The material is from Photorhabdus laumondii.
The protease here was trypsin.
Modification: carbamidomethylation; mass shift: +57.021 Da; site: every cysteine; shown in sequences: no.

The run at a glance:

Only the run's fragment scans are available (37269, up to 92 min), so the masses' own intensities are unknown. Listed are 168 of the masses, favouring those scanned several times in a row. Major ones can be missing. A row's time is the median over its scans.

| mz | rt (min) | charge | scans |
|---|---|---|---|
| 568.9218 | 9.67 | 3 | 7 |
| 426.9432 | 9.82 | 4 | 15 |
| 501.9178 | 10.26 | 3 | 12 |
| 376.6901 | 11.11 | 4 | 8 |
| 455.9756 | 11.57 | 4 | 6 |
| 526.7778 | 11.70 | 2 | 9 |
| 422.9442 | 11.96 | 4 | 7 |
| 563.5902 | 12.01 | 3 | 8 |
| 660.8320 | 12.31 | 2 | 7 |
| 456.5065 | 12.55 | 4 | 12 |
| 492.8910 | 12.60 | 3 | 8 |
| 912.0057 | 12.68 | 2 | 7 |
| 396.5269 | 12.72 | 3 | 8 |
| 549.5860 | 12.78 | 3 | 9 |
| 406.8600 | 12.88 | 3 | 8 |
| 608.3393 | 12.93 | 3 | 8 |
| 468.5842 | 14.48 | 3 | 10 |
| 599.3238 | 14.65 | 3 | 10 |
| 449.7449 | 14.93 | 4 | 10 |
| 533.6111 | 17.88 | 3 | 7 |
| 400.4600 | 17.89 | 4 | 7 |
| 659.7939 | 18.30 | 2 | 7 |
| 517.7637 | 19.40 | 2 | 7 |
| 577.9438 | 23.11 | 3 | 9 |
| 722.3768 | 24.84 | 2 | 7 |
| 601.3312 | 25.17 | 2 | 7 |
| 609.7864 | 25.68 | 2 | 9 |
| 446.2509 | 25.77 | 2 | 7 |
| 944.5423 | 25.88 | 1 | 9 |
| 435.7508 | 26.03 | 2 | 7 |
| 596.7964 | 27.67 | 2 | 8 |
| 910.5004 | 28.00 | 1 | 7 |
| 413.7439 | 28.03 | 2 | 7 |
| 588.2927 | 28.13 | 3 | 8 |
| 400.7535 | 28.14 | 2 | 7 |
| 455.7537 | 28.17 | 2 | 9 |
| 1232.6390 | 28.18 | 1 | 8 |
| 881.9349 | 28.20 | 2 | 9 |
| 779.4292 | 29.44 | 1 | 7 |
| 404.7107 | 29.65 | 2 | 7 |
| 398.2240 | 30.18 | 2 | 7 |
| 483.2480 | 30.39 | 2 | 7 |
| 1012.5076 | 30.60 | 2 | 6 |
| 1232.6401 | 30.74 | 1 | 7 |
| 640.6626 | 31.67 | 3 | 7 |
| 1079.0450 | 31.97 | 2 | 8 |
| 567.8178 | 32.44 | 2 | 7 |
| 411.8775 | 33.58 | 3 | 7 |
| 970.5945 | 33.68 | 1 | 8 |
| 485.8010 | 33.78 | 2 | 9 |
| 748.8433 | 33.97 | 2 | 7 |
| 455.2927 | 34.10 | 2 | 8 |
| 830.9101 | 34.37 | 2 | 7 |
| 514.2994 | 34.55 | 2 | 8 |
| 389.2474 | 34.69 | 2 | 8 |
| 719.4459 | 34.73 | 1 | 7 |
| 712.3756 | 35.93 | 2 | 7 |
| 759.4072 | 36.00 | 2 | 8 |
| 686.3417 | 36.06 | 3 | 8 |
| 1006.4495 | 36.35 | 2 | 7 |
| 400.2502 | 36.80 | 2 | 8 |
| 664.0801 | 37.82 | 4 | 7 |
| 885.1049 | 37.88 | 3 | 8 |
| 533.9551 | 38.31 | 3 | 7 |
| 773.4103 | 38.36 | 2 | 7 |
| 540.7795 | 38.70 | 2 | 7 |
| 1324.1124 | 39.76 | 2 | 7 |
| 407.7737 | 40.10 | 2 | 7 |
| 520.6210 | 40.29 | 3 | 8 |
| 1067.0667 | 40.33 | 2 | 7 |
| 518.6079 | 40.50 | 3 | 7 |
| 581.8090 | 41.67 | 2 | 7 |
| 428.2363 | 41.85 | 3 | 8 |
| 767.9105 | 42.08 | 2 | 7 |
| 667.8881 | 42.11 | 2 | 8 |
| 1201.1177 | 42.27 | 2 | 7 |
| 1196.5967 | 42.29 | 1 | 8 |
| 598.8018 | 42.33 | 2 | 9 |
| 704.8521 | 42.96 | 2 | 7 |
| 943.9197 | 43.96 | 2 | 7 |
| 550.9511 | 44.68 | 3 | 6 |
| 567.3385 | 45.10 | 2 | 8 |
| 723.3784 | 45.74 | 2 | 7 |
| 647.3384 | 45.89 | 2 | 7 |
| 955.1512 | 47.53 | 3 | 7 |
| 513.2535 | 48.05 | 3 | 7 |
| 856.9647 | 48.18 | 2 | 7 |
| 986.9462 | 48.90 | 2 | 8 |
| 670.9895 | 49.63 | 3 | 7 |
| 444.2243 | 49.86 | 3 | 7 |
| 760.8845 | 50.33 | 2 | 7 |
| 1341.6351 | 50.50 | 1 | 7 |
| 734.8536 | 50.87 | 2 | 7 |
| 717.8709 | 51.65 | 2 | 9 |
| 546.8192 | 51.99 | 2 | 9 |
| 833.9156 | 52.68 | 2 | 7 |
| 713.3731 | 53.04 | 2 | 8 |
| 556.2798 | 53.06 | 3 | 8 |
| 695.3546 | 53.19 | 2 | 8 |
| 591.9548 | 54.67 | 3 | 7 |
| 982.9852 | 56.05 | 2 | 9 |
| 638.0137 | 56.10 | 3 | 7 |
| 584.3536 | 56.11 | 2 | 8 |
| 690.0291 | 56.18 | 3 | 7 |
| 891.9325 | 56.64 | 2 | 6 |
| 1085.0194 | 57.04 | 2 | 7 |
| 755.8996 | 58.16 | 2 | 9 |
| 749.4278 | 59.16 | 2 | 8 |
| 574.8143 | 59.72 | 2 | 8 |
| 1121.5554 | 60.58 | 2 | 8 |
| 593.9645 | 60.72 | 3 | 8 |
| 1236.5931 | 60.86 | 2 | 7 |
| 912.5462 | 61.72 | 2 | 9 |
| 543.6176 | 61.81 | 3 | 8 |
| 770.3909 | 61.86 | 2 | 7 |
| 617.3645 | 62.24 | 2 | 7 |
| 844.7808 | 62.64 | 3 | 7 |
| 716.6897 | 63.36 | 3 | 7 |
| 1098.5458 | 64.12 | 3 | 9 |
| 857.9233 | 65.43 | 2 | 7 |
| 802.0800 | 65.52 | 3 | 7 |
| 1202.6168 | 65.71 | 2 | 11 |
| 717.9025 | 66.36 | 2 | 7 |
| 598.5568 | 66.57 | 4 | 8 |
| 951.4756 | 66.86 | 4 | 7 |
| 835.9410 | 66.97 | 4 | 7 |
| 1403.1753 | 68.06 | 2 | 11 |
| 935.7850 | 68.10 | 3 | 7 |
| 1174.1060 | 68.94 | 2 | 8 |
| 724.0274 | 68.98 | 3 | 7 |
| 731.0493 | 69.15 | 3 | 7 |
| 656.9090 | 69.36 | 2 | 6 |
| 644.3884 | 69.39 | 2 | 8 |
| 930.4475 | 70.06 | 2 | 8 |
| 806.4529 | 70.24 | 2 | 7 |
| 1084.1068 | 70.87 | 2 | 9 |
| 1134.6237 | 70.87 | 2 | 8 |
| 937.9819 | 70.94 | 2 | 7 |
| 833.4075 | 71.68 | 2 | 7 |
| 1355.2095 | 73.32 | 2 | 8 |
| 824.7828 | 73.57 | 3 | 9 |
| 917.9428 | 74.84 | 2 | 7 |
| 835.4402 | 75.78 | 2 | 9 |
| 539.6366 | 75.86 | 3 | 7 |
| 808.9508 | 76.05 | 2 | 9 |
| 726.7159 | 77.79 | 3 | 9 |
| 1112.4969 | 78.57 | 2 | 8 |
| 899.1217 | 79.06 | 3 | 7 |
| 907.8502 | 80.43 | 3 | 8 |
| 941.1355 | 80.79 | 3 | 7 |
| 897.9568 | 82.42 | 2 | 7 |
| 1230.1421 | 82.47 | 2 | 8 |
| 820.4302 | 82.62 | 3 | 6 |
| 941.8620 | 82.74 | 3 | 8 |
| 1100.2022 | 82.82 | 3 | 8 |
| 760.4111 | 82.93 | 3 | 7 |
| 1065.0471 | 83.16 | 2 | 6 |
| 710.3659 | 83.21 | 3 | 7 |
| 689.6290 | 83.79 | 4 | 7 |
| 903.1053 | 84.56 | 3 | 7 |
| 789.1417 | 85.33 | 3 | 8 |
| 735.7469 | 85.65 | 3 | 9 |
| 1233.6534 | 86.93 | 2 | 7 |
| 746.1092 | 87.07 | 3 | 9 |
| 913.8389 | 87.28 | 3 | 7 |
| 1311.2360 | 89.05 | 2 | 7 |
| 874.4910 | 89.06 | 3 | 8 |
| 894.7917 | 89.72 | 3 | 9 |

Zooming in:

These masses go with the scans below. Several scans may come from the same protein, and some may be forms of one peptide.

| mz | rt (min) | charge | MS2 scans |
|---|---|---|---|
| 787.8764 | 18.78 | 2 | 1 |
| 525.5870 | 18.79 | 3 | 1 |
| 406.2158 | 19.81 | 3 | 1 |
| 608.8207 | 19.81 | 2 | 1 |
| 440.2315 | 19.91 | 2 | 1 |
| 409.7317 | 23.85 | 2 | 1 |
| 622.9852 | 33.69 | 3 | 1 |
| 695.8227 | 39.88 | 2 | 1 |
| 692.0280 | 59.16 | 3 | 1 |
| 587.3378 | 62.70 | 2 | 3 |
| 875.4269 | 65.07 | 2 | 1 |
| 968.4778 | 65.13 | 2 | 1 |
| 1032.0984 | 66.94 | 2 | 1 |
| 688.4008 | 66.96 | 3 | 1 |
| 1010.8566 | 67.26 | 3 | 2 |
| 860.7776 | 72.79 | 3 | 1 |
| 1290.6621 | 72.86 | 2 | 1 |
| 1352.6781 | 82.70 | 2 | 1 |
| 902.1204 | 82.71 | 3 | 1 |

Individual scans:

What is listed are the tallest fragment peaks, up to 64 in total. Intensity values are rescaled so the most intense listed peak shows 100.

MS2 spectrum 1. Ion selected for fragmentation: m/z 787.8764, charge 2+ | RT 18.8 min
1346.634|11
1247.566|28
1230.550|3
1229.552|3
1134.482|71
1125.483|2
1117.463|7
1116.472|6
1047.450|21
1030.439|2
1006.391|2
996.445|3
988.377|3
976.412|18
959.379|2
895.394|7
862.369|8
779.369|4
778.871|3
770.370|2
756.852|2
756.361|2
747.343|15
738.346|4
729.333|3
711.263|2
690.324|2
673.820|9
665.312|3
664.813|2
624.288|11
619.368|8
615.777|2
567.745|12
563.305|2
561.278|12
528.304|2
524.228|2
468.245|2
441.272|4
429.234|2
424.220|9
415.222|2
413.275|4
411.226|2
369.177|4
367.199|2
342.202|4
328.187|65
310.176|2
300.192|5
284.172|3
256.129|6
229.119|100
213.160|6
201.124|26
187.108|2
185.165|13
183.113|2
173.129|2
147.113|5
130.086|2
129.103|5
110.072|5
Putative peptide: VEVISANDGEHGGYK
Confidence: 0.99
Protein: Peptide chain release factor 1 (prfA, Q7N586)
Assigned peaks: 229.119 b2; 1134.482 y11; 328.187 b3; 1247.566 y12; 201.124 a2; 1047.450 y10; 976.412 y9; 747.343 y7; 185.165 internal VI-CO; 561.278 y5; 567.745 y11²⁺; 624.288 y12²⁺; 1346.634 y13; 673.820 y13²⁺; 424.220 y4; 862.369 y8; 1117.463 y11-NH3; 213.160 internal VI; 1116.472 y11-H2O; 300.192 a3; 147.113 y1; 110.072 imm H; 129.103 y1-H2O; 441.272 b4; 413.275 a4; 779.369 parent-NH3²⁺; 738.346 y14²⁺; 342.202 internal EVI; 729.333 y7-H2O; 1230.550 y12-NH3; 1229.552 y12-H2O; 778.871 parent-H2O²⁺; 665.312 y13-NH3²⁺; 524.228 y10²⁺; 130.086 y1-NH3; 310.176 y2; 615.777 y12-NH3²⁺; 959.379 y9-NH3; 429.234 internal EVIS; 367.199 y3; 664.813 y13-H2O²⁺; 528.304 b5; 690.324 y6

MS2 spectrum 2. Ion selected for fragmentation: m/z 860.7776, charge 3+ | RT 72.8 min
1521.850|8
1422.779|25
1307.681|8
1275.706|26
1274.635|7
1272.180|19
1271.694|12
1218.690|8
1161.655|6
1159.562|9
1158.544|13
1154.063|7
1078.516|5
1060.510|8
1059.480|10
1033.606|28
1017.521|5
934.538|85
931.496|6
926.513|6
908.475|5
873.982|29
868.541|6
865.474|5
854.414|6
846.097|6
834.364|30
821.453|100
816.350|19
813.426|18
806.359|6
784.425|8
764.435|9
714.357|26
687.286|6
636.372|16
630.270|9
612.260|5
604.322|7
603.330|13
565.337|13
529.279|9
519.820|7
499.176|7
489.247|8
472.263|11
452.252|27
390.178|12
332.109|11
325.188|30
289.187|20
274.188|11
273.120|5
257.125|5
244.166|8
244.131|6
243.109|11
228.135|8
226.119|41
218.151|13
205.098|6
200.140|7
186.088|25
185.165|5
Putative peptide: GQSEDLGFPQVFGGQVIGQALYAAK
Confidence: 0.99
Protein: Acyl-CoA thioesterase 2 (tesB, A0A6L9JNU8)
Assigned peaks: 821.453 y8; 934.538 y9; 226.119 internal PQ; 834.364 b8; 325.188 internal PQV; 873.982 y17²⁺; 1033.606 y10; 452.252 y4; 1275.706 y13; 1422.779 y14; 186.088 b2; 289.187 y3; 816.350 b8-H2O; 636.372 y6; 565.337 y5; 1158.544 b11; 218.151 y2; 390.178 internal FGGQ; 332.109 internal SED; 243.109 internal GGQ; 472.263 internal FPQV; 1059.480 b10; 764.435 y7; 529.279 internal PQVFG; 1159.562 b11 M+1; 630.270 b6; 1218.690 y12; 228.135 internal QV; 1521.850 y15; 499.176 b5-H2O; 200.140 y2-H2O; 1161.655 y11; 205.098 internal GF; 806.359 a8; 865.474 y17-NH3²⁺; 257.125 internal GQA; 273.120 b3; 612.260 b6-H2O

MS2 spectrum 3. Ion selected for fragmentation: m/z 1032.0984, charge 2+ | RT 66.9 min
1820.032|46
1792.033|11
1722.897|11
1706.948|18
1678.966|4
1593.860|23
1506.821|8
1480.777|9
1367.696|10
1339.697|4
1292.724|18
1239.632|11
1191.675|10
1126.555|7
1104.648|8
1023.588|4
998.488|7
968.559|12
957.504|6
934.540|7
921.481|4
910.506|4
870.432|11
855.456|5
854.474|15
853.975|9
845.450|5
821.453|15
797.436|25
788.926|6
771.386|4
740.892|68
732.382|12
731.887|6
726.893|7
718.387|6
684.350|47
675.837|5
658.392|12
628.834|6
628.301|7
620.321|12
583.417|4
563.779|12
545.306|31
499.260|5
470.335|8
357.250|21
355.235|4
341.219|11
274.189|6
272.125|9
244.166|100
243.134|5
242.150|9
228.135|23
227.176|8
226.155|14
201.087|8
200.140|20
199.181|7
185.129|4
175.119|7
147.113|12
Putative peptide: VRNEELEQQLQLLLLPK
Confidence: 0.99
Protein: Peptide chain release factor 1 (prfA, Q7N586)
Assigned peaks: 244.166 y2; 740.892 b12²⁺; 684.350 b11²⁺; 1820.032 b15; 797.436 b13²⁺; 1593.860 b13; 357.250 y3; 1706.948 b14; 854.474 b14²⁺ M+1; 226.155 y2-H2O; 563.779 b9²⁺; 732.382 b12-NH3²⁺; 147.113 y1; 620.321 b10²⁺; 1239.632 b10; 1792.033 a15; 870.432 b7; 1367.696 b11; 853.975 b14²⁺; 1480.777 b12; 242.150 internal QL; 227.176 internal LL; 470.335 y4; 998.488 b8; 1126.555 b9; 199.181 internal LL-CO; 628.301 b5; 788.926 b13-NH3²⁺; 731.887 b12-H2O²⁺; 243.134 internal EL; 675.837 b11-NH3²⁺; 499.260 b4; 355.235 internal LQL; 583.417 y5; 1023.588 parent-NH3²⁺; 1678.966 a14; 1339.697 a11

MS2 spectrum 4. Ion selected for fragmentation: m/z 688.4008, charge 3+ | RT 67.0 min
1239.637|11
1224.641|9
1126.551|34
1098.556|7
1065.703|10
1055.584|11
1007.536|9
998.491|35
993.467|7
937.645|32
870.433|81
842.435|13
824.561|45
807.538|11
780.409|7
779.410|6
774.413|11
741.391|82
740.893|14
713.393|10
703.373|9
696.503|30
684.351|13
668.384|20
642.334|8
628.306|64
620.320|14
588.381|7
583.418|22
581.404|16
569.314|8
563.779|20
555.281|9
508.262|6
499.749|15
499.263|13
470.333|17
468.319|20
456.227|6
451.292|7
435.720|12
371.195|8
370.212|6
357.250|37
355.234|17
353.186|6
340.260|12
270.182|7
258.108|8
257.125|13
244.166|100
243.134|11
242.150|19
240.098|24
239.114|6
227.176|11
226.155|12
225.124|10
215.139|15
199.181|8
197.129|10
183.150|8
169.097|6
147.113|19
The same neutral mass as scan 3, at another charge and at about the same time. Shared peaks include that scan's b10²⁺, b11²⁺, b12²⁺, y1, y2, y3, y4 and y5.
Putative peptide: VRNEELEQQLQLLLLPK
Confidence: 0.99
Protein: Peptide chain release factor 1 (prfA, Q7N586)
Assigned peaks: 244.166 y2; 741.391 b6; 870.433 b7; 628.306 b5; 824.561 y7; 357.250 y3; 998.491 b8; 1126.551 b9; 937.645 y8; 696.503 y6; 240.098 internal EQ-H2O; 583.418 y5; 563.779 b9²⁺; 468.319 internal LQLL; 242.150 internal QL; 147.113 y1; 470.333 y4; 355.234 internal LQL; 215.139 internal EL-CO; 499.749 b8²⁺; 620.320 b10²⁺; 740.893 b12²⁺; 499.263 b4; 684.351 b11²⁺; 842.435 a7; 257.125 internal QQ; 435.720 b7²⁺; 340.260 internal LLL; 226.155 y2-H2O; 227.176 internal LL; 807.538 y7-NH3; 1239.637 b10; 243.134 internal EL; 713.393 a6; 1065.703 y9; 225.124 internal EL-H2O; 199.181 internal LL-CO; 258.108 internal EQ; 371.195 b6²⁺; 1098.556 a9; 370.212 internal QQL

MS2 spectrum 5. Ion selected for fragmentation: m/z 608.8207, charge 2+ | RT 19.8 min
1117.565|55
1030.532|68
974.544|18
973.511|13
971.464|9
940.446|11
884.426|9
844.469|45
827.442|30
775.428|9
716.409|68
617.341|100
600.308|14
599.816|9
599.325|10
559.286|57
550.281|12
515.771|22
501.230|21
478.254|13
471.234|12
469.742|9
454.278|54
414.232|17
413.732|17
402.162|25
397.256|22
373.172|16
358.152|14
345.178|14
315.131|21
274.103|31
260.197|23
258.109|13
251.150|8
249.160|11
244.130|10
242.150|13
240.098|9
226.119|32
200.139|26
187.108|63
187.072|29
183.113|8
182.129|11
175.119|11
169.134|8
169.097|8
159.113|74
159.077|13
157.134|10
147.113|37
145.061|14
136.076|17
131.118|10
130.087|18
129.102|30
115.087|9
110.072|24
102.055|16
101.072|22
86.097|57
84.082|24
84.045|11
Putative peptide: VSGEQVYGHLK
Confidence: 0.99
Protein: Peptide chain release factor 1 (prfA, Q7N586)
Assigned peaks: 617.341 y5; 159.113 a2; 716.409 y6; 1030.532 y9; 187.108 b2; 559.286 y10²⁺; 86.097 imm L/I; 1117.565 y10; 454.278 y4; 844.469 y7; 147.113 y1; 226.119 b3-H2O; 274.103 internal SGE; 129.102 y1-H2O; 827.442 y7-NH3; 187.072 internal GE; 402.162 internal SGEQ; 110.072 imm H; 84.082 imm K-NH3; 260.197 y2; 397.256 y3; 515.771 y9²⁺; 101.072 imm Q; 315.131 internal GEQ; 501.230 b5; 130.087 y1-NH3; 136.076 imm Y; 373.172 b4; 102.055 imm E; 345.178 a4; 358.152 internal YGH; 145.061 internal SG; 600.308 parent-H2O²⁺ M+1; 478.254 y8-H2O²⁺; 258.109 internal EQ; 159.077 internal GE-CO; 973.511 y8; 550.281 y10-H2O²⁺; 471.234 internal YGHL; 84.045 imm E-H2O; 244.130 b3; 599.816 parent-H2O²⁺; 240.098 internal EQ-H2O; 251.150 internal HL; 169.097 b2-H2O

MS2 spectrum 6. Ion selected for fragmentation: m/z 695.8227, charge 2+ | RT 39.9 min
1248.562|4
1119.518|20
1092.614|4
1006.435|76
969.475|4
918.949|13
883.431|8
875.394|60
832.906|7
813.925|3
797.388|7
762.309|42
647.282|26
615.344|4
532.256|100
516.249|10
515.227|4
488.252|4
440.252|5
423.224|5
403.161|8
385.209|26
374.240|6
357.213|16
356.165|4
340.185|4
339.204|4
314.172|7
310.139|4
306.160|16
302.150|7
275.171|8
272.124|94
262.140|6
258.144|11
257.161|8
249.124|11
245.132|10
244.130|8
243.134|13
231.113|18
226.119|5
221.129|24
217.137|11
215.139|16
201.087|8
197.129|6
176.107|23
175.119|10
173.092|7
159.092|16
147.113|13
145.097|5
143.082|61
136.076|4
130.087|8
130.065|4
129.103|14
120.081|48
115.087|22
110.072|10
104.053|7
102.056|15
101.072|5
Putative peptide: AAEIMLDDPEMR
Confidence: 0.99
Protein: Peptide chain release factor 1 (prfA, Q7N586)
Assigned peaks: 532.256 y4; 272.124 b3; 1006.435 y8; 143.082 b2; 875.394 y7; 762.309 y6; 385.209 b4; 647.282 y5; 115.087 a2; 1119.518 y9; 306.160 y2; 357.213 a4; 215.139 internal EI-CO; 102.056 imm E; 243.134 internal EI; 217.137 internal IM-CO; 245.132 internal IM; 516.249 b5; 175.119 y1; 244.130 a3; 201.087 internal AE; 173.092 internal AE-CO; 314.172 internal AEI; 104.053 imm M; 1248.562 y10; 488.252 a5; 515.227 y4-NH3

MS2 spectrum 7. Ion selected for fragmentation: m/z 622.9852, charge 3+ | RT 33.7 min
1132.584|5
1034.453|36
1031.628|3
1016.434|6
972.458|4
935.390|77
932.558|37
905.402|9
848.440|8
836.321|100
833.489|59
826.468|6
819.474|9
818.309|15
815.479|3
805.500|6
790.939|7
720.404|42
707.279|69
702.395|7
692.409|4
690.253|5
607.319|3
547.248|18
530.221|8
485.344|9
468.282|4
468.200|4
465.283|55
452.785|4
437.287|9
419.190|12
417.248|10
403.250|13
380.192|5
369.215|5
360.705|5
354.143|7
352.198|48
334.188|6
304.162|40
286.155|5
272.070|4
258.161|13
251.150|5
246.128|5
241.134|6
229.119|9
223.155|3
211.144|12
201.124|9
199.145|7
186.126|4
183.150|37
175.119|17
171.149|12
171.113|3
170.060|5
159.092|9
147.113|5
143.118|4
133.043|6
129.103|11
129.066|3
Putative peptide: ITHIPTGIVVECQDER
Confidence: 0.99
Protein: Peptide chain release factor 1 (prfA, Q7N586)
Assigned peaks: 836.321 y6; 935.390 y7; 707.279 y5; 833.489 b8; 465.283 b4; 352.198 b3; 720.404 b7; 304.162 y2; 932.558 b9; 183.150 internal IP-CO; 1034.453 y8; 547.248 y4; 175.119 y1; 818.309 y6-H2O; 419.190 y3; 211.144 internal IP; 171.149 internal VV-CO; 417.248 b8²⁺; 437.287 a4; 201.124 internal VE-CO; 229.119 internal VE; 530.221 y4-NH3; 702.395 b7-H2O; 354.143 y5²⁺; 199.145 internal VV; 805.500 a8; 133.043 imm C(cam); 334.188 b3-H2O; 286.155 y2-H2O; 360.705 b7²⁺; 369.215 internal IPTG; 690.253 y5-NH3; 251.150 internal HI; 468.282 internal PTGIV; 468.200 y7²⁺; 692.409 a7; 143.118 internal GI-CO; 171.113 internal GI; 815.479 b8-H2O; 1031.628 b10; 223.155 internal HI-CO

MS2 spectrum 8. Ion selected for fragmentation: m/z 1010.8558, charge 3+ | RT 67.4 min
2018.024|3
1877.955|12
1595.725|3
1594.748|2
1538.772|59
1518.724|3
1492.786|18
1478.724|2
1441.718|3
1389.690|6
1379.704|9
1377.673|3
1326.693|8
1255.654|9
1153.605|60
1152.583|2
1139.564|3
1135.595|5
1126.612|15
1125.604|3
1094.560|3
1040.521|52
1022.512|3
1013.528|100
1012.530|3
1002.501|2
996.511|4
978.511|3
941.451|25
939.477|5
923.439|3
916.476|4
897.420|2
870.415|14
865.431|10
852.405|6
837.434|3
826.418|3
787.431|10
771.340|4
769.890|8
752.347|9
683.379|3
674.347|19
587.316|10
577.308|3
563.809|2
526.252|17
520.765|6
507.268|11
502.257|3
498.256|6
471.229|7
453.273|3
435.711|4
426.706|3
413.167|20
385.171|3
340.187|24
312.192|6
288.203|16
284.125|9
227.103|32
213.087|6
Putative peptide: IHTSACTVAVLPEIPDAELPEISPSDLR
Confidence: 0.99
Protein: Peptide chain release factor 1 (prfA, Q7N586)
Assigned peaks: 1013.528 y9; 1153.605 b11; 1538.772 y14; 1040.521 b10; 227.103 internal PE; 941.451 b9; 340.187 internal LPE; 413.167 internal PDAE; 674.347 y6; 1492.786 b14; 526.252 internal PDAEL; 288.203 y2; 1126.612 y10; 870.415 b8; 1877.955 y17; 507.268 y9²⁺; 787.431 y7; 587.316 y5; 1379.704 b13; 1255.654 y11; 284.125 internal PDA; 769.890 y14²⁺; 1326.693 y12; 471.229 b9²⁺; 520.765 b10²⁺; 213.087 internal PD; 852.405 b8-H2O; 939.477 y17²⁺; 1135.595 b11-H2O; 916.476 y8; 771.340 b7; 435.711 b8²⁺; 1441.718 y13; 577.308 b11²⁺; 426.706 b8-H2O²⁺; 1022.512 b10-H2O; 1125.604 a11; 2018.024 b19; 1012.530 a10; 923.439 b9-H2O; 453.273 internal LPEI; 563.809 y10²⁺

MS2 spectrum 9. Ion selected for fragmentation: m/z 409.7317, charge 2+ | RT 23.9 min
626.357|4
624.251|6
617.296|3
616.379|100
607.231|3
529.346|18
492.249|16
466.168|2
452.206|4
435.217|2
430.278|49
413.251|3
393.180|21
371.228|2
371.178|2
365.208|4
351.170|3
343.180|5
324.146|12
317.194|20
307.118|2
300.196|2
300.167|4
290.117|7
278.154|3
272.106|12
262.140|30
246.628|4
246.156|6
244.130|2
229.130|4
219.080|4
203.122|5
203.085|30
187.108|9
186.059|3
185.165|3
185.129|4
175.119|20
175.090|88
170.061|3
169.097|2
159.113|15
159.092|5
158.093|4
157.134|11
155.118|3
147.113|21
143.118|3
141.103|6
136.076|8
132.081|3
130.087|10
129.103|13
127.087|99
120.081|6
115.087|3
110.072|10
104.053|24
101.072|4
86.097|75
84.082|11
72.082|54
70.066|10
Putative peptide: AMSVLAAR
Confidence: 0.99
Protein: Peptide chain release factor 1 (prfA, Q7N586)
Assigned peaks: 616.379 y6; 175.090 a2; 86.097 imm L/I; 72.082 imm V; 430.278 y4; 203.085 b2; 104.053 imm M; 175.119 y1; 317.194 y3; 529.346 y5; 159.113 internal SV-CO; 272.106 b3-H2O; 157.134 internal LA-CO; 187.108 internal SV; 290.117 b3; 246.156 y2; 219.080 internal MS; 365.208 y7-H2O²⁺; 300.167 y3-NH3; 158.093 y1-NH3; 185.129 internal LA; 229.130 y2-NH3; 413.251 y4-NH3; 371.178 b4-H2O; 300.196 internal SVL; 169.097 internal SV-H2O; 371.228 internal SVLA
Likely also present: WHQDGLVMDK/3 at m/z 410.20, with 147.113 y1; 262.140 y2; 324.146 b2; 393.180 y3; 452.206 b3; 492.249 y4; 624.251 b5

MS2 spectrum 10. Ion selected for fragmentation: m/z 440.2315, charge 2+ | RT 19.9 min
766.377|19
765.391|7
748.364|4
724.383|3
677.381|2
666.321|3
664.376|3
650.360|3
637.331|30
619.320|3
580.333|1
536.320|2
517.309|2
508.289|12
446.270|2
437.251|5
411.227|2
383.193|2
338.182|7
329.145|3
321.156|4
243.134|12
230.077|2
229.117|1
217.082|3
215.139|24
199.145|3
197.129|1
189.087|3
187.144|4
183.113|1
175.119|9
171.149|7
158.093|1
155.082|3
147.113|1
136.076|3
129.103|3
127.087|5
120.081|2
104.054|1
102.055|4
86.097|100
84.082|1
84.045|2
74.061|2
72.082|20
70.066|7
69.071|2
Putative peptide: IEEGIYR
Confidence: 0.99
Protein: Acyl-CoA thioesterase 2 (tesB, A0A6L9JNU8)
Assigned peaks: 86.097 imm L/I; 637.331 y5; 215.139 a2; 766.377 y6; 508.289 y4; 243.134 b2; 175.119 y1; 338.182 y2; 321.156 y2-NH3; 748.364 y6-H2O; 102.055 imm E; 136.076 imm Y; 619.320 y5-H2O; 84.045 imm E-H2O; 158.093 y1-NH3
Likely also present: LDNVVYR/2 at m/z 439.74, with 229.117 b2; 437.251 y3; 536.320 y4; 650.360 y5; 765.391 y6

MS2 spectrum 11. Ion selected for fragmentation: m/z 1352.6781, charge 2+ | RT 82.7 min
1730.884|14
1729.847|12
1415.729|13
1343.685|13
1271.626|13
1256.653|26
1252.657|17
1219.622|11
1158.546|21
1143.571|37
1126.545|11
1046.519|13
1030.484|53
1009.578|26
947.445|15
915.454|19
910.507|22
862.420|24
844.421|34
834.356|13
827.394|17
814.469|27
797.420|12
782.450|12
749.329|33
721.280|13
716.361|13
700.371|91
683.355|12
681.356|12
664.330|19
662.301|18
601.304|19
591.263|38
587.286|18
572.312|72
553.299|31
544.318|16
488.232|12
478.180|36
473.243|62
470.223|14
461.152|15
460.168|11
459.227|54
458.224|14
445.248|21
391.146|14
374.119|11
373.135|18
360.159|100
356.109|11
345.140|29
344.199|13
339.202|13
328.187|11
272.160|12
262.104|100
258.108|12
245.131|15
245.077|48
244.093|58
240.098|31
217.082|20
Putative peptide: LDMLVQPIVNEYQADLLSALSEQD
Confidence: 0.99
Protein: Peptide chain release factor 1 (prfA, Q7N586)
Assigned peaks: 262.104 y2; 360.159 b3; 700.371 b6; 572.312 b5; 473.243 b4; 244.093 y2-H2O; 459.227 internal DMLV; 245.077 y2-NH3; 591.263 y5; 478.180 y4; 749.329 y7; 240.098 internal EQ-H2O; 553.299 internal PIVNE; 345.140 internal SEQ; 1009.578 b9; 862.420 y8; 910.507 b8; 445.248 a4; 217.082 internal SE; 373.135 y3-H2O; 662.301 y6; 1252.657 b11; 544.318 a5; 245.131 internal ML; 461.152 y4-NH3; 391.146 y3; 458.224 internal LSEQ; 1415.729 b12; 716.361 internal PIVNEY; 344.199 internal MLV; 339.202 internal QPI; 797.420 b7; 272.160 internal LSA; 258.108 internal EQ; 1729.847 b15; 374.119 y3-NH3; 460.168 y4-H2O

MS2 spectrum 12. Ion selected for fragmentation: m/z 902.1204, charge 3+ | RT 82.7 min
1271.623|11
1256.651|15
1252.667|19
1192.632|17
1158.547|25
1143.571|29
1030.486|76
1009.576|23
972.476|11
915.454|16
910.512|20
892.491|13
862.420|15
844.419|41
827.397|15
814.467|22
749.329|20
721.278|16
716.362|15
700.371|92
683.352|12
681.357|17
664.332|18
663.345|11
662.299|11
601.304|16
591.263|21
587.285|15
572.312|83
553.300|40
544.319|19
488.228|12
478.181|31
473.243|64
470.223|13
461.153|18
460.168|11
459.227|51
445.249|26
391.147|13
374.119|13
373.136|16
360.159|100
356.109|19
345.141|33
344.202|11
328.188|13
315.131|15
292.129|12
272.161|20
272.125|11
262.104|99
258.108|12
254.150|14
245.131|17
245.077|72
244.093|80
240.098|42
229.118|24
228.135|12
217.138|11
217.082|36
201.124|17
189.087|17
Same neutral mass as scan 11, at another charge and at about the same time. Recurring here: scan 11's b11, y2, y3, y4, y5, y6, y7 and y8.
Putative peptide: LDMLVQPIVNEYQADLLSALSEQD
Confidence: 0.99
Protein: Peptide chain release factor 1 (prfA, Q7N586)
Assigned peaks: 360.159 b3; 262.104 y2; 700.371 b6; 572.312 b5; 244.093 y2-H2O; 245.077 y2-NH3; 473.243 b4; 459.227 internal DMLV; 240.098 internal EQ-H2O; 553.300 internal PIVNE; 217.082 internal SE; 345.141 internal SEQ; 478.181 y4; 445.249 a4; 229.118 b2; 1009.576 b9; 591.263 y5; 272.161 internal LSA; 910.512 b8; 749.329 y7; 1252.667 b11; 544.319 a5; 461.153 y4-NH3; 189.087 internal SE-CO; 245.131 internal ML; 201.124 a2; 373.136 y3-H2O; 716.362 internal PIVNEY; 315.131 internal QAD; 862.420 y8; 254.150 internal LSA-H2O; 374.119 y3-NH3; 391.147 y3; 892.491 b8-H2O; 292.129 internal YQ; 228.135 internal VQ; 258.108 internal EQ; 1271.623 y12-H2O; 662.299 y6; 344.202 internal MLV; 460.168 y4-H2O; 217.138 internal ML-CO

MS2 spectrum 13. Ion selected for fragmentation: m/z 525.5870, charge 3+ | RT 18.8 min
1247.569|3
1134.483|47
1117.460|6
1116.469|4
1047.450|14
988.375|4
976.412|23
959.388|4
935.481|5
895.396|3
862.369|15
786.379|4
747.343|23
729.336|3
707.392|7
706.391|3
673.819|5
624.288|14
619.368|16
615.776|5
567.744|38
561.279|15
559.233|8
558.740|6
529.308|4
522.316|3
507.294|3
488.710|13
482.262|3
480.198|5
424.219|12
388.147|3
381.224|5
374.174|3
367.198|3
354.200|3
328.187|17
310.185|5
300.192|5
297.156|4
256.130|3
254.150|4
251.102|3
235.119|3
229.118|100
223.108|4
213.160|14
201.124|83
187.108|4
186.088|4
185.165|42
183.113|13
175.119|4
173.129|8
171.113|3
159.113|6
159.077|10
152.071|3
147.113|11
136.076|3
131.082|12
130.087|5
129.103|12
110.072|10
Same neutral mass as scan 1, at another charge and at about the same time. Shared peaks include that scan's y8, y9, y10, y11, y11²⁺, y12, y12²⁺ and y13²⁺.
Putative peptide: VEVISANDGEHGGYK
Confidence: 0.99
Protein: Peptide chain release factor 1 (prfA, Q7N586)
Assigned peaks: 229.118 b2; 201.124 a2; 1134.483 y11; 185.165 internal VI-CO; 567.744 y11²⁺; 747.343 y7; 976.412 y9; 328.187 b3; 862.369 y8; 561.279 y5; 213.160 internal VI; 624.288 y12²⁺; 1047.450 y10; 488.710 y9²⁺; 129.103 y1-H2O; 131.082 internal SA-CO; 424.219 y4; 147.113 y1; 110.072 imm H; 159.077 internal SA; 559.233 y11-NH3²⁺; 558.740 y11-H2O²⁺; 1117.460 y11-NH3; 300.192 a3; 615.776 y12-NH3²⁺; 130.087 y1-NH3; 673.819 y13²⁺; 480.198 y9-NH3²⁺; 959.388 y9-NH3; 186.088 internal AN; 1116.469 y11-H2O; 388.147 internal SAND; 374.174 y7²⁺; 729.336 y7-H2O; 1247.569 y12; 367.198 y3; 136.076 imm Y

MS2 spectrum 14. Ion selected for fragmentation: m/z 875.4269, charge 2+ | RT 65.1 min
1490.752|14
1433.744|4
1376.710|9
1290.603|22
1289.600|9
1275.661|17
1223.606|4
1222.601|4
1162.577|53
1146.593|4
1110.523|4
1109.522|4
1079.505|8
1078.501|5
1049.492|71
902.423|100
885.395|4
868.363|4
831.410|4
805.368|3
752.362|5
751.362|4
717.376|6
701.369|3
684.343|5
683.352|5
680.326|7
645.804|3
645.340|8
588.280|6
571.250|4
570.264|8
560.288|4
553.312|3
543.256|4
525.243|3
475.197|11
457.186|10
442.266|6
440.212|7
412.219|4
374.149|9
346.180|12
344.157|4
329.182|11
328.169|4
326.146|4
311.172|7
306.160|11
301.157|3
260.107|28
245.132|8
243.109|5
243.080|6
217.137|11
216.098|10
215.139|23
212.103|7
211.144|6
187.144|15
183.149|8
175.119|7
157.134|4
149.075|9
Putative peptide: MQNTLLFPCPLEMR
Confidence: 0.99
Protein: Acyl-CoA thioesterase 2 (tesB, A0A6L9JNU8)
Assigned peaks: 902.423 y7; 1049.492 y8; 1162.577 y9; 260.107 b2; 215.139 internal TL; 1275.661 y10; 187.144 internal TL-CO; 1490.752 y12; 329.182 internal NTL; 475.197 b4; 217.137 internal FP-CO; 306.160 y2; 457.186 b4-H2O; 216.098 internal NT; 1376.710 y11; 374.149 b3; 245.132 internal FP; 645.340 y5; 183.149 internal PL-CO; 175.119 y1; 311.172 internal NTL-H2O; 588.280 b5; 211.144 internal PL; 442.266 internal NTLL; 243.080 b2-NH3; 243.109 internal QN; 684.343 b6-NH3; 683.352 b6-H2O; 326.146 internal QNT-H2O; 560.288 a5; 571.250 b5-NH3; 831.410 b7-NH3; 885.395 y7-NH3; 344.157 internal QNT; 805.368 y6; 701.369 b6

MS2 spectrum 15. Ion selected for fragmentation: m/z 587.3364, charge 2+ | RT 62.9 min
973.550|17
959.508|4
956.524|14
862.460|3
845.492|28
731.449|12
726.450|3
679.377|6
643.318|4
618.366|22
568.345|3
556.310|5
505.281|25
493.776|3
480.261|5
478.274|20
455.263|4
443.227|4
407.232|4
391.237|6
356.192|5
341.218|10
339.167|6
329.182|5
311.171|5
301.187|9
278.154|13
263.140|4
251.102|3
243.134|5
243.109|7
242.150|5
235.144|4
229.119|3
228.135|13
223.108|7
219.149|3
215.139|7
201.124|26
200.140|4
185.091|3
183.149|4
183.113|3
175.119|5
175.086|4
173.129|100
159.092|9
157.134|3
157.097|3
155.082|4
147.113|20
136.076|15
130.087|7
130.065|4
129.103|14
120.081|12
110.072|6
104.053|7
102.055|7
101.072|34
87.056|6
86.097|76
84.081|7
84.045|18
Putative peptide: SLQNLINLMK
Confidence: 0.99
Protein: Acyl-CoA thioesterase 2 (tesB, A0A6L9JNU8)
Assigned peaks: 173.129 a2; 86.097 imm L/I; 101.072 imm Q; 845.492 y7; 201.124 b2; 505.281 y4; 618.366 y5; 147.113 y1; 84.045 imm Q-NH3; 973.550 y8; 956.524 y8-NH3; 129.103 y1-H2O; 278.154 y2; 228.135 internal NL; 731.449 y6; 341.218 internal NLI; 301.187 a3; 84.081 imm K-NH3; 104.053 imm M; 130.087 y1-NH3; 243.109 internal QN; 391.237 y3; 87.056 imm N; 356.192 internal LQN; 329.182 b3; 242.150 internal LQ; 311.171 b3-H2O; 556.310 b5; 443.227 b4; 455.263 internal NLIN; 200.140 internal NL-CO; 183.113 b2-H2O

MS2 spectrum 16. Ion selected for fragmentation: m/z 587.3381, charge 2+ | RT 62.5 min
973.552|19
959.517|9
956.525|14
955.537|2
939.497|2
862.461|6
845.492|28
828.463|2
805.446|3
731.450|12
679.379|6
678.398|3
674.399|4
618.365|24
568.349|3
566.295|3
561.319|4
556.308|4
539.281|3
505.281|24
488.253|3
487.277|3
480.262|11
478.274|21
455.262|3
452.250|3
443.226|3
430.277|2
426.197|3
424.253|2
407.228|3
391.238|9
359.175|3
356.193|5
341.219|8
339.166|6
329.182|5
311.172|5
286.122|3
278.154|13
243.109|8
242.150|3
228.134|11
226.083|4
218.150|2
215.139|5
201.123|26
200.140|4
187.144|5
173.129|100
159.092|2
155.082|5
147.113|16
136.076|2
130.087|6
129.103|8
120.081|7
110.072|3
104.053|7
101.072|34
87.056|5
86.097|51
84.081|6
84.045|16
Same precursor as scan 15 and at about the same time. The peaks in common include scan 15's y1, y2, y3, y4, y5, y6, y7 and y8.
Putative peptide: SLQNLINLMK
Confidence: 0.99
Protein: Acyl-CoA thioesterase 2 (tesB, A0A6L9JNU8)
Assigned peaks: 173.129 a2; 86.097 imm L/I; 101.072 imm Q; 845.492 y7; 201.123 b2; 505.281 y4; 618.365 y5; 973.552 y8; 84.045 imm Q-NH3; 147.113 y1; 956.525 y8-NH3; 278.154 y2; 731.450 y6; 228.134 internal NL; 391.238 y3; 129.103 y1-H2O; 341.219 internal NLI; 243.109 internal QN; 104.053 imm M; 130.087 y1-NH3; 84.081 imm K-NH3; 87.056 imm N; 329.182 b3; 311.172 b3-H2O; 356.193 internal LQN; 200.140 internal NL-CO; 556.308 b5; 443.226 b4; 242.150 internal LQ; 455.262 internal NLIN; 426.197 b4-NH3; 488.253 y4-NH3; 359.175 internal NLM; 487.277 y8²⁺; 539.281 b5-NH3; 828.463 y7-NH3
Likely also present: ITPGMLMAALR/2 at m/z 587.33, with 215.139 b2; 430.277 y4; 561.319 y5; 674.399 y6; 805.446 y7; 862.461 y8; 959.517 y9

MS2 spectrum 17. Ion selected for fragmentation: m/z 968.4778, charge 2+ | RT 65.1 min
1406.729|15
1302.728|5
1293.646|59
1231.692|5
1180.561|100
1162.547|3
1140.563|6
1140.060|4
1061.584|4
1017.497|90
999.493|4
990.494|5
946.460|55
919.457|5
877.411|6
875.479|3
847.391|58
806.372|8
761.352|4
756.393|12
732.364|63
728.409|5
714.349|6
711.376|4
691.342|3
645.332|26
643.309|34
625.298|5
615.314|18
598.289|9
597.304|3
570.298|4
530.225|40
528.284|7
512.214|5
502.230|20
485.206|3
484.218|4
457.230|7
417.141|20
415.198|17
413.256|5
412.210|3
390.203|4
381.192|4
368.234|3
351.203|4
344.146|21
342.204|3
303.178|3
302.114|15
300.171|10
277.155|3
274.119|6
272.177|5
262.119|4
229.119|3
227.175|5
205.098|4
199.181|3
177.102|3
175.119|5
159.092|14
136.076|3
Putative peptide: LDDWLLYAVDSPSASGAR
Confidence: 0.99
Protein: Acyl-CoA thioesterase 2 (tesB, A0A6L9JNU8)
Assigned peaks: 1180.561 y12; 1017.497 y11; 732.364 y8; 1293.646 y13; 847.391 y9; 946.460 y10; 530.225 b4; 643.309 b5; 645.332 y7; 344.146 b3; 502.230 a4; 417.141 internal DDW; 615.314 a5; 415.198 y9-H2O²⁺; 302.114 internal DW; 1406.729 y14; 159.092 imm W; 756.393 b6; 300.171 internal WL; 528.284 internal DWLL; 274.119 internal DW-CO; 714.349 y8-H2O; 919.457 b7; 625.298 b5-H2O; 175.119 y1; 728.409 a6; 272.177 internal WL-CO; 227.175 internal LL; 413.256 internal WLL; 990.494 b8; 512.214 b4-H2O; 999.493 y11-H2O; 229.119 b2; 303.178 y3; 1162.547 y12-H2O; 199.181 internal LL-CO; 277.155 internal LY; 136.076 imm Y

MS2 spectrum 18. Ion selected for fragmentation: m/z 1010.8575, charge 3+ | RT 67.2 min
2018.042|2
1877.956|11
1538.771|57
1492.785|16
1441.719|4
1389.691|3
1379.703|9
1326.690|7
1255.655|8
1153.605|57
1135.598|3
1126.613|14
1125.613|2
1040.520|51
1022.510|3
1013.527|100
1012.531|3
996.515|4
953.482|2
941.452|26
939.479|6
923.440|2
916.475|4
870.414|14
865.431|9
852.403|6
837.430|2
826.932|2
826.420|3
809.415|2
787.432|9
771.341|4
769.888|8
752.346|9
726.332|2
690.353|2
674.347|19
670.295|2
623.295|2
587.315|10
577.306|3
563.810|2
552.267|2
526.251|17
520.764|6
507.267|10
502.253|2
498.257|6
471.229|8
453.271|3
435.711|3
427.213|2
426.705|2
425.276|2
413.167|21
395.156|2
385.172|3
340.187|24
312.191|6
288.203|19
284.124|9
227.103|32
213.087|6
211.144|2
The same precursor as scan 8 and at about the same time. The peaks in common include scan 8's y10²⁺, y11, y12, y13, y14, y14²⁺, y17 and y17²⁺.
Putative peptide: IHTSACTVAVLPEIPDAELPEISPSDLR
Confidence: 0.99
Protein: Peptide chain release factor 1 (prfA, Q7N586)
Assigned peaks: 1013.527 y9; 1153.605 b11; 1538.771 y14; 1040.520 b10; 227.103 internal PE; 941.452 b9; 340.187 internal LPE; 413.167 internal PDAE; 674.347 y6; 288.203 y2; 526.251 internal PDAEL; 1492.785 b14; 1126.613 y10; 870.414 b8; 1877.956 y17; 587.315 y5; 507.267 y9²⁺; 787.432 y7; 1379.703 b13; 284.124 internal PDA; 471.229 b9²⁺; 1255.655 y11; 769.888 y14²⁺; 1326.690 y12; 498.257 y9-H2O²⁺; 213.087 internal PD; 852.403 b8-H2O; 520.764 b10²⁺; 939.479 y17²⁺; 916.475 y8; 771.341 b7; 1441.719 y13; 1135.598 b11-H2O; 1022.510 b10-H2O; 435.711 b8²⁺; 1012.531 a10; 453.271 internal LPEI; 577.306 b11²⁺; 563.810 y10²⁺; 690.353 b13²⁺; 670.295 b6; 1125.613 a11; 426.705 b8-H2O²⁺; 427.213 internal PEIS; 2018.042 b19; 923.440 b9-H2O; 552.267 internal PEIPD; 623.295 internal PEIPDA; 211.144 internal LP

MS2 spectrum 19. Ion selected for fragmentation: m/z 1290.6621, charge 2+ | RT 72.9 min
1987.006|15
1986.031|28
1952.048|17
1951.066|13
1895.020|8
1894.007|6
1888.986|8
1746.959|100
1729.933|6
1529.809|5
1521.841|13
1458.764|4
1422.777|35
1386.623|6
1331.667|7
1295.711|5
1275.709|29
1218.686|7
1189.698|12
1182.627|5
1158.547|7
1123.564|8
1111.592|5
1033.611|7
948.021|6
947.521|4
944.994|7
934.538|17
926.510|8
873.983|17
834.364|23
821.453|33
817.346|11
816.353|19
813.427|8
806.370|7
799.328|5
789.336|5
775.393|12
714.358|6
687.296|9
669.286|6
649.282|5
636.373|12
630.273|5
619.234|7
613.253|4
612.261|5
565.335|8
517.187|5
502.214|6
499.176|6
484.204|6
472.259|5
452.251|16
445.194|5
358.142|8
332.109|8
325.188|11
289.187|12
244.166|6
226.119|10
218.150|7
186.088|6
The same neutral mass as scan 2, at another charge and at about the same time. Shared peaks include scan 2's y8, y9, y10, y12, y13, y14, y15 and y17²⁺.
Putative peptide: GQSEDLGFPQVFGGQVIGQALYAAK
Confidence: 0.99
Protein: Acyl-CoA thioesterase 2 (tesB, A0A6L9JNU8)
Assigned peaks: 1746.959 y17; 1422.777 y14; 821.453 y8; 1275.709 y13; 834.364 b8; 816.353 b8-H2O; 934.538 y9; 873.983 y17²⁺; 452.251 y4; 1521.841 y15; 289.187 y3; 636.373 y6; 817.346 b8-NH3; 325.188 internal PQV; 226.119 internal PQ; 687.296 b7; 332.109 internal SED; 565.335 y5; 806.370 a8; 1033.611 y10; 1158.547 b11; 218.150 y2; 1218.686 y12; 669.286 b7-H2O; 1729.933 y17-NH3; 499.176 b5-H2O; 186.088 b2; 948.021 y18²⁺ M+1; 517.187 b5; 630.273 b6; 472.259 internal FPQV; 612.261 b6-H2O; 445.194 internal SEDL; 947.521 y18²⁺; 613.253 b6-NH3

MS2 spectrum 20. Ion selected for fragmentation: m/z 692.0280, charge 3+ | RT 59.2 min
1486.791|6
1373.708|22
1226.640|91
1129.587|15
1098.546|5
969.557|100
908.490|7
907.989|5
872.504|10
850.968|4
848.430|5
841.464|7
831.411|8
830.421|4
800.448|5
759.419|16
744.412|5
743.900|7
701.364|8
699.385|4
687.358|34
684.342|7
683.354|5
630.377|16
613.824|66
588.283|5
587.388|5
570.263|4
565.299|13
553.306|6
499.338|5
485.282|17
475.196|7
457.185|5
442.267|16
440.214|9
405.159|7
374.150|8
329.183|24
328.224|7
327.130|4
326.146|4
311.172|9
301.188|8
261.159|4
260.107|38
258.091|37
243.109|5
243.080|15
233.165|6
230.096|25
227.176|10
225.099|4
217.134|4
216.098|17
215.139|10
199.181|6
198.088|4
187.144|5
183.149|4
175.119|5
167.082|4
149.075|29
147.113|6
Compared with scan 14, the neutral mass is about 324.22 Da heavier. Recurring here: that scan's b2, b3, b4, b5 and b6. Moved by the same mass: that scan's y1 to 499.338 (y4 here), y2 to 630.377 (y5 here), y5 to 969.557 (y8 here), y6 to 1129.587 (y9 here), y7 to 1226.640 (y10 here).
Putative peptide: MQNTLLFPCPLEMRPVK
Confidence: 0.99
Protein: Acyl-CoA thioesterase 2 (tesB, A0A6L9JNU8)
Assigned peaks: 969.557 y8; 1226.640 y10; 613.824 y10²⁺; 260.107 b2; 258.091 internal PC; 687.358 y11²⁺; 230.096 internal PC-CO; 329.183 internal NTL; 1373.708 y11; 485.282 y8²⁺; 216.098 internal NT; 442.267 internal NTLL; 630.377 y5; 759.419 y6; 243.080 b2-NH3; 1129.587 y9; 565.299 y9²⁺; 215.139 internal TL; 227.176 internal LL; 872.504 y7; 311.172 internal NTL-H2O; 701.364 b6; 831.411 b7-NH3; 374.150 b3; 328.224 internal TLL; 405.159 internal FPC; 475.196 b4; 684.342 b6-NH3; 743.900 y12²⁺; 908.490 y15²⁺ M+1; 1486.791 y12; 147.113 y1; 199.181 internal LL-CO; 233.165 internal LF-CO; 187.144 internal TL-CO; 243.109 internal QN; 588.283 b5; 800.448 y13²⁺; 744.412 y12²⁺ M+1; 683.354 b6-H2O; 907.989 y15²⁺; 848.430 b7; 499.338 y4; 457.185 b4-H2O; 198.088 internal NT-H2O; 830.421 b7-H2O; 261.159 internal LF; 850.968 y14²⁺

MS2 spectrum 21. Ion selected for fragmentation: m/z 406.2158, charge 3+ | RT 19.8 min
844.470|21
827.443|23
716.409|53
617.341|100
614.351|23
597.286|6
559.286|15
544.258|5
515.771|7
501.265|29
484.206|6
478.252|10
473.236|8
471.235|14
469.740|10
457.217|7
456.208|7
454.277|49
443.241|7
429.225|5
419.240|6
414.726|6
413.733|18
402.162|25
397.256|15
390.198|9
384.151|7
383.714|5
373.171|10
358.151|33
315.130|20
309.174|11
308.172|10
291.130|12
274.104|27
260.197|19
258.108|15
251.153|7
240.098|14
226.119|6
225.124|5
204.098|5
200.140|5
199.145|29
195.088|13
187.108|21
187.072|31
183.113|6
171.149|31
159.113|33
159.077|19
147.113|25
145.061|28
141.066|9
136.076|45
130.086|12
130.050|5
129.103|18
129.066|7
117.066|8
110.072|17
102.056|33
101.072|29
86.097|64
Same neutral mass as scan 5, at another charge and at about the same time. Shared peaks include scan 5's y2, y3, y4, y5, y6, y7, y9²⁺ and y10²⁺.
Putative peptide: VSGEQVYGHLK
Confidence: 0.99
Protein: Peptide chain release factor 1 (prfA, Q7N586)
Assigned peaks: 617.341 y5; 86.097 imm L/I; 716.409 y6; 454.277 y4; 136.076 imm Y; 159.113 a2; 102.056 imm E; 358.151 internal YGH; 187.072 internal GE; 101.072 imm Q; 145.061 internal SG; 274.104 internal SGE; 402.162 internal SGEQ; 147.113 y1; 827.443 y7-NH3; 844.470 y7; 187.108 b2; 315.130 internal GEQ; 260.197 y2; 159.077 internal GE-CO; 129.103 y1-H2O; 110.072 imm H; 258.108 internal EQ; 397.256 y3; 559.286 y10²⁺; 240.098 internal EQ-H2O; 471.235 internal YGHL; 195.088 internal GH; 130.086 y1-NH3; 309.174 y5²⁺; 478.252 y8-H2O²⁺; 373.171 b4; 308.172 internal GHL; 117.066 internal SG-CO; 457.217 internal VYGH; 515.771 y9²⁺; 251.153 internal HL; 484.206 b5-NH3; 226.119 b3-H2O

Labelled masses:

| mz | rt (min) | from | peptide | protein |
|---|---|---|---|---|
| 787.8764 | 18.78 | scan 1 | VEVISANDGEHGGYK | prfA |
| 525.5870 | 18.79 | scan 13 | VEVISANDGEHGGYK | prfA |
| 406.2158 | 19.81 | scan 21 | VSGEQVYGHLK | prfA |
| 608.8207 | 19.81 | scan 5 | VSGEQVYGHLK | prfA |
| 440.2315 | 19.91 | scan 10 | IEEGIYR | tesB |
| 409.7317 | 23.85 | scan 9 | AMSVLAAR | prfA |
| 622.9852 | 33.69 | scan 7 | ITHIPTGIVVECQDER | prfA |
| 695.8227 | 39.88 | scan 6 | AAEIMLDDPEMR | prfA |
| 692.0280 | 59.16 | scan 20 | MQNTLLFPCPLEMRPVK | tesB |
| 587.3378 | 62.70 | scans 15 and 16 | SLQNLINLMK | tesB |
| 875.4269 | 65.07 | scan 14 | MQNTLLFPCPLEMR | tesB |
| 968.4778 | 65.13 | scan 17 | LDDWLLYAVDSPSASGAR | tesB |
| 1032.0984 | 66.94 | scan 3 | VRNEELEQQLQLLLLPK | prfA |
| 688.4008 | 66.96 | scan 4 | VRNEELEQQLQLLLLPK | prfA |
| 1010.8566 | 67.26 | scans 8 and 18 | IHTSACTVAVLPEIPDAELPEISPSDLR | prfA |
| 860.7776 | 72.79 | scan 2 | GQSEDLGFPQVFGGQVIGQALYAAK | tesB |
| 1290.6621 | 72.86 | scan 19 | GQSEDLGFPQVFGGQVIGQALYAAK | tesB |
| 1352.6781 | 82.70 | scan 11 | LDMLVQPIVNEYQADLLSALSEQD | prfA |
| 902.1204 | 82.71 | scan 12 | LDMLVQPIVNEYQADLLSALSEQD | prfA |

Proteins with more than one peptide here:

- Scans 1, 3, 4, 5, 6, 7, 8, 9, 11, 12, 13, 18 and 21: 8 peptides of Peptide chain release factor 1 (prfA, Q7N586). These scans cover residues 64-75, 87-103, 146-160, 166-176, 196-223, 246-261, 270-277 and 337-360 of its 360 residues.
- Scans 2, 10, 14, 15, 16, 17, 19 and 20: 6 peptides of Acyl-CoA thioesterase 2 (tesB, A0A6L9JNU8). These scans cover residues 4-13, 17-48, 148-164 and 241-258 of its 287 residues.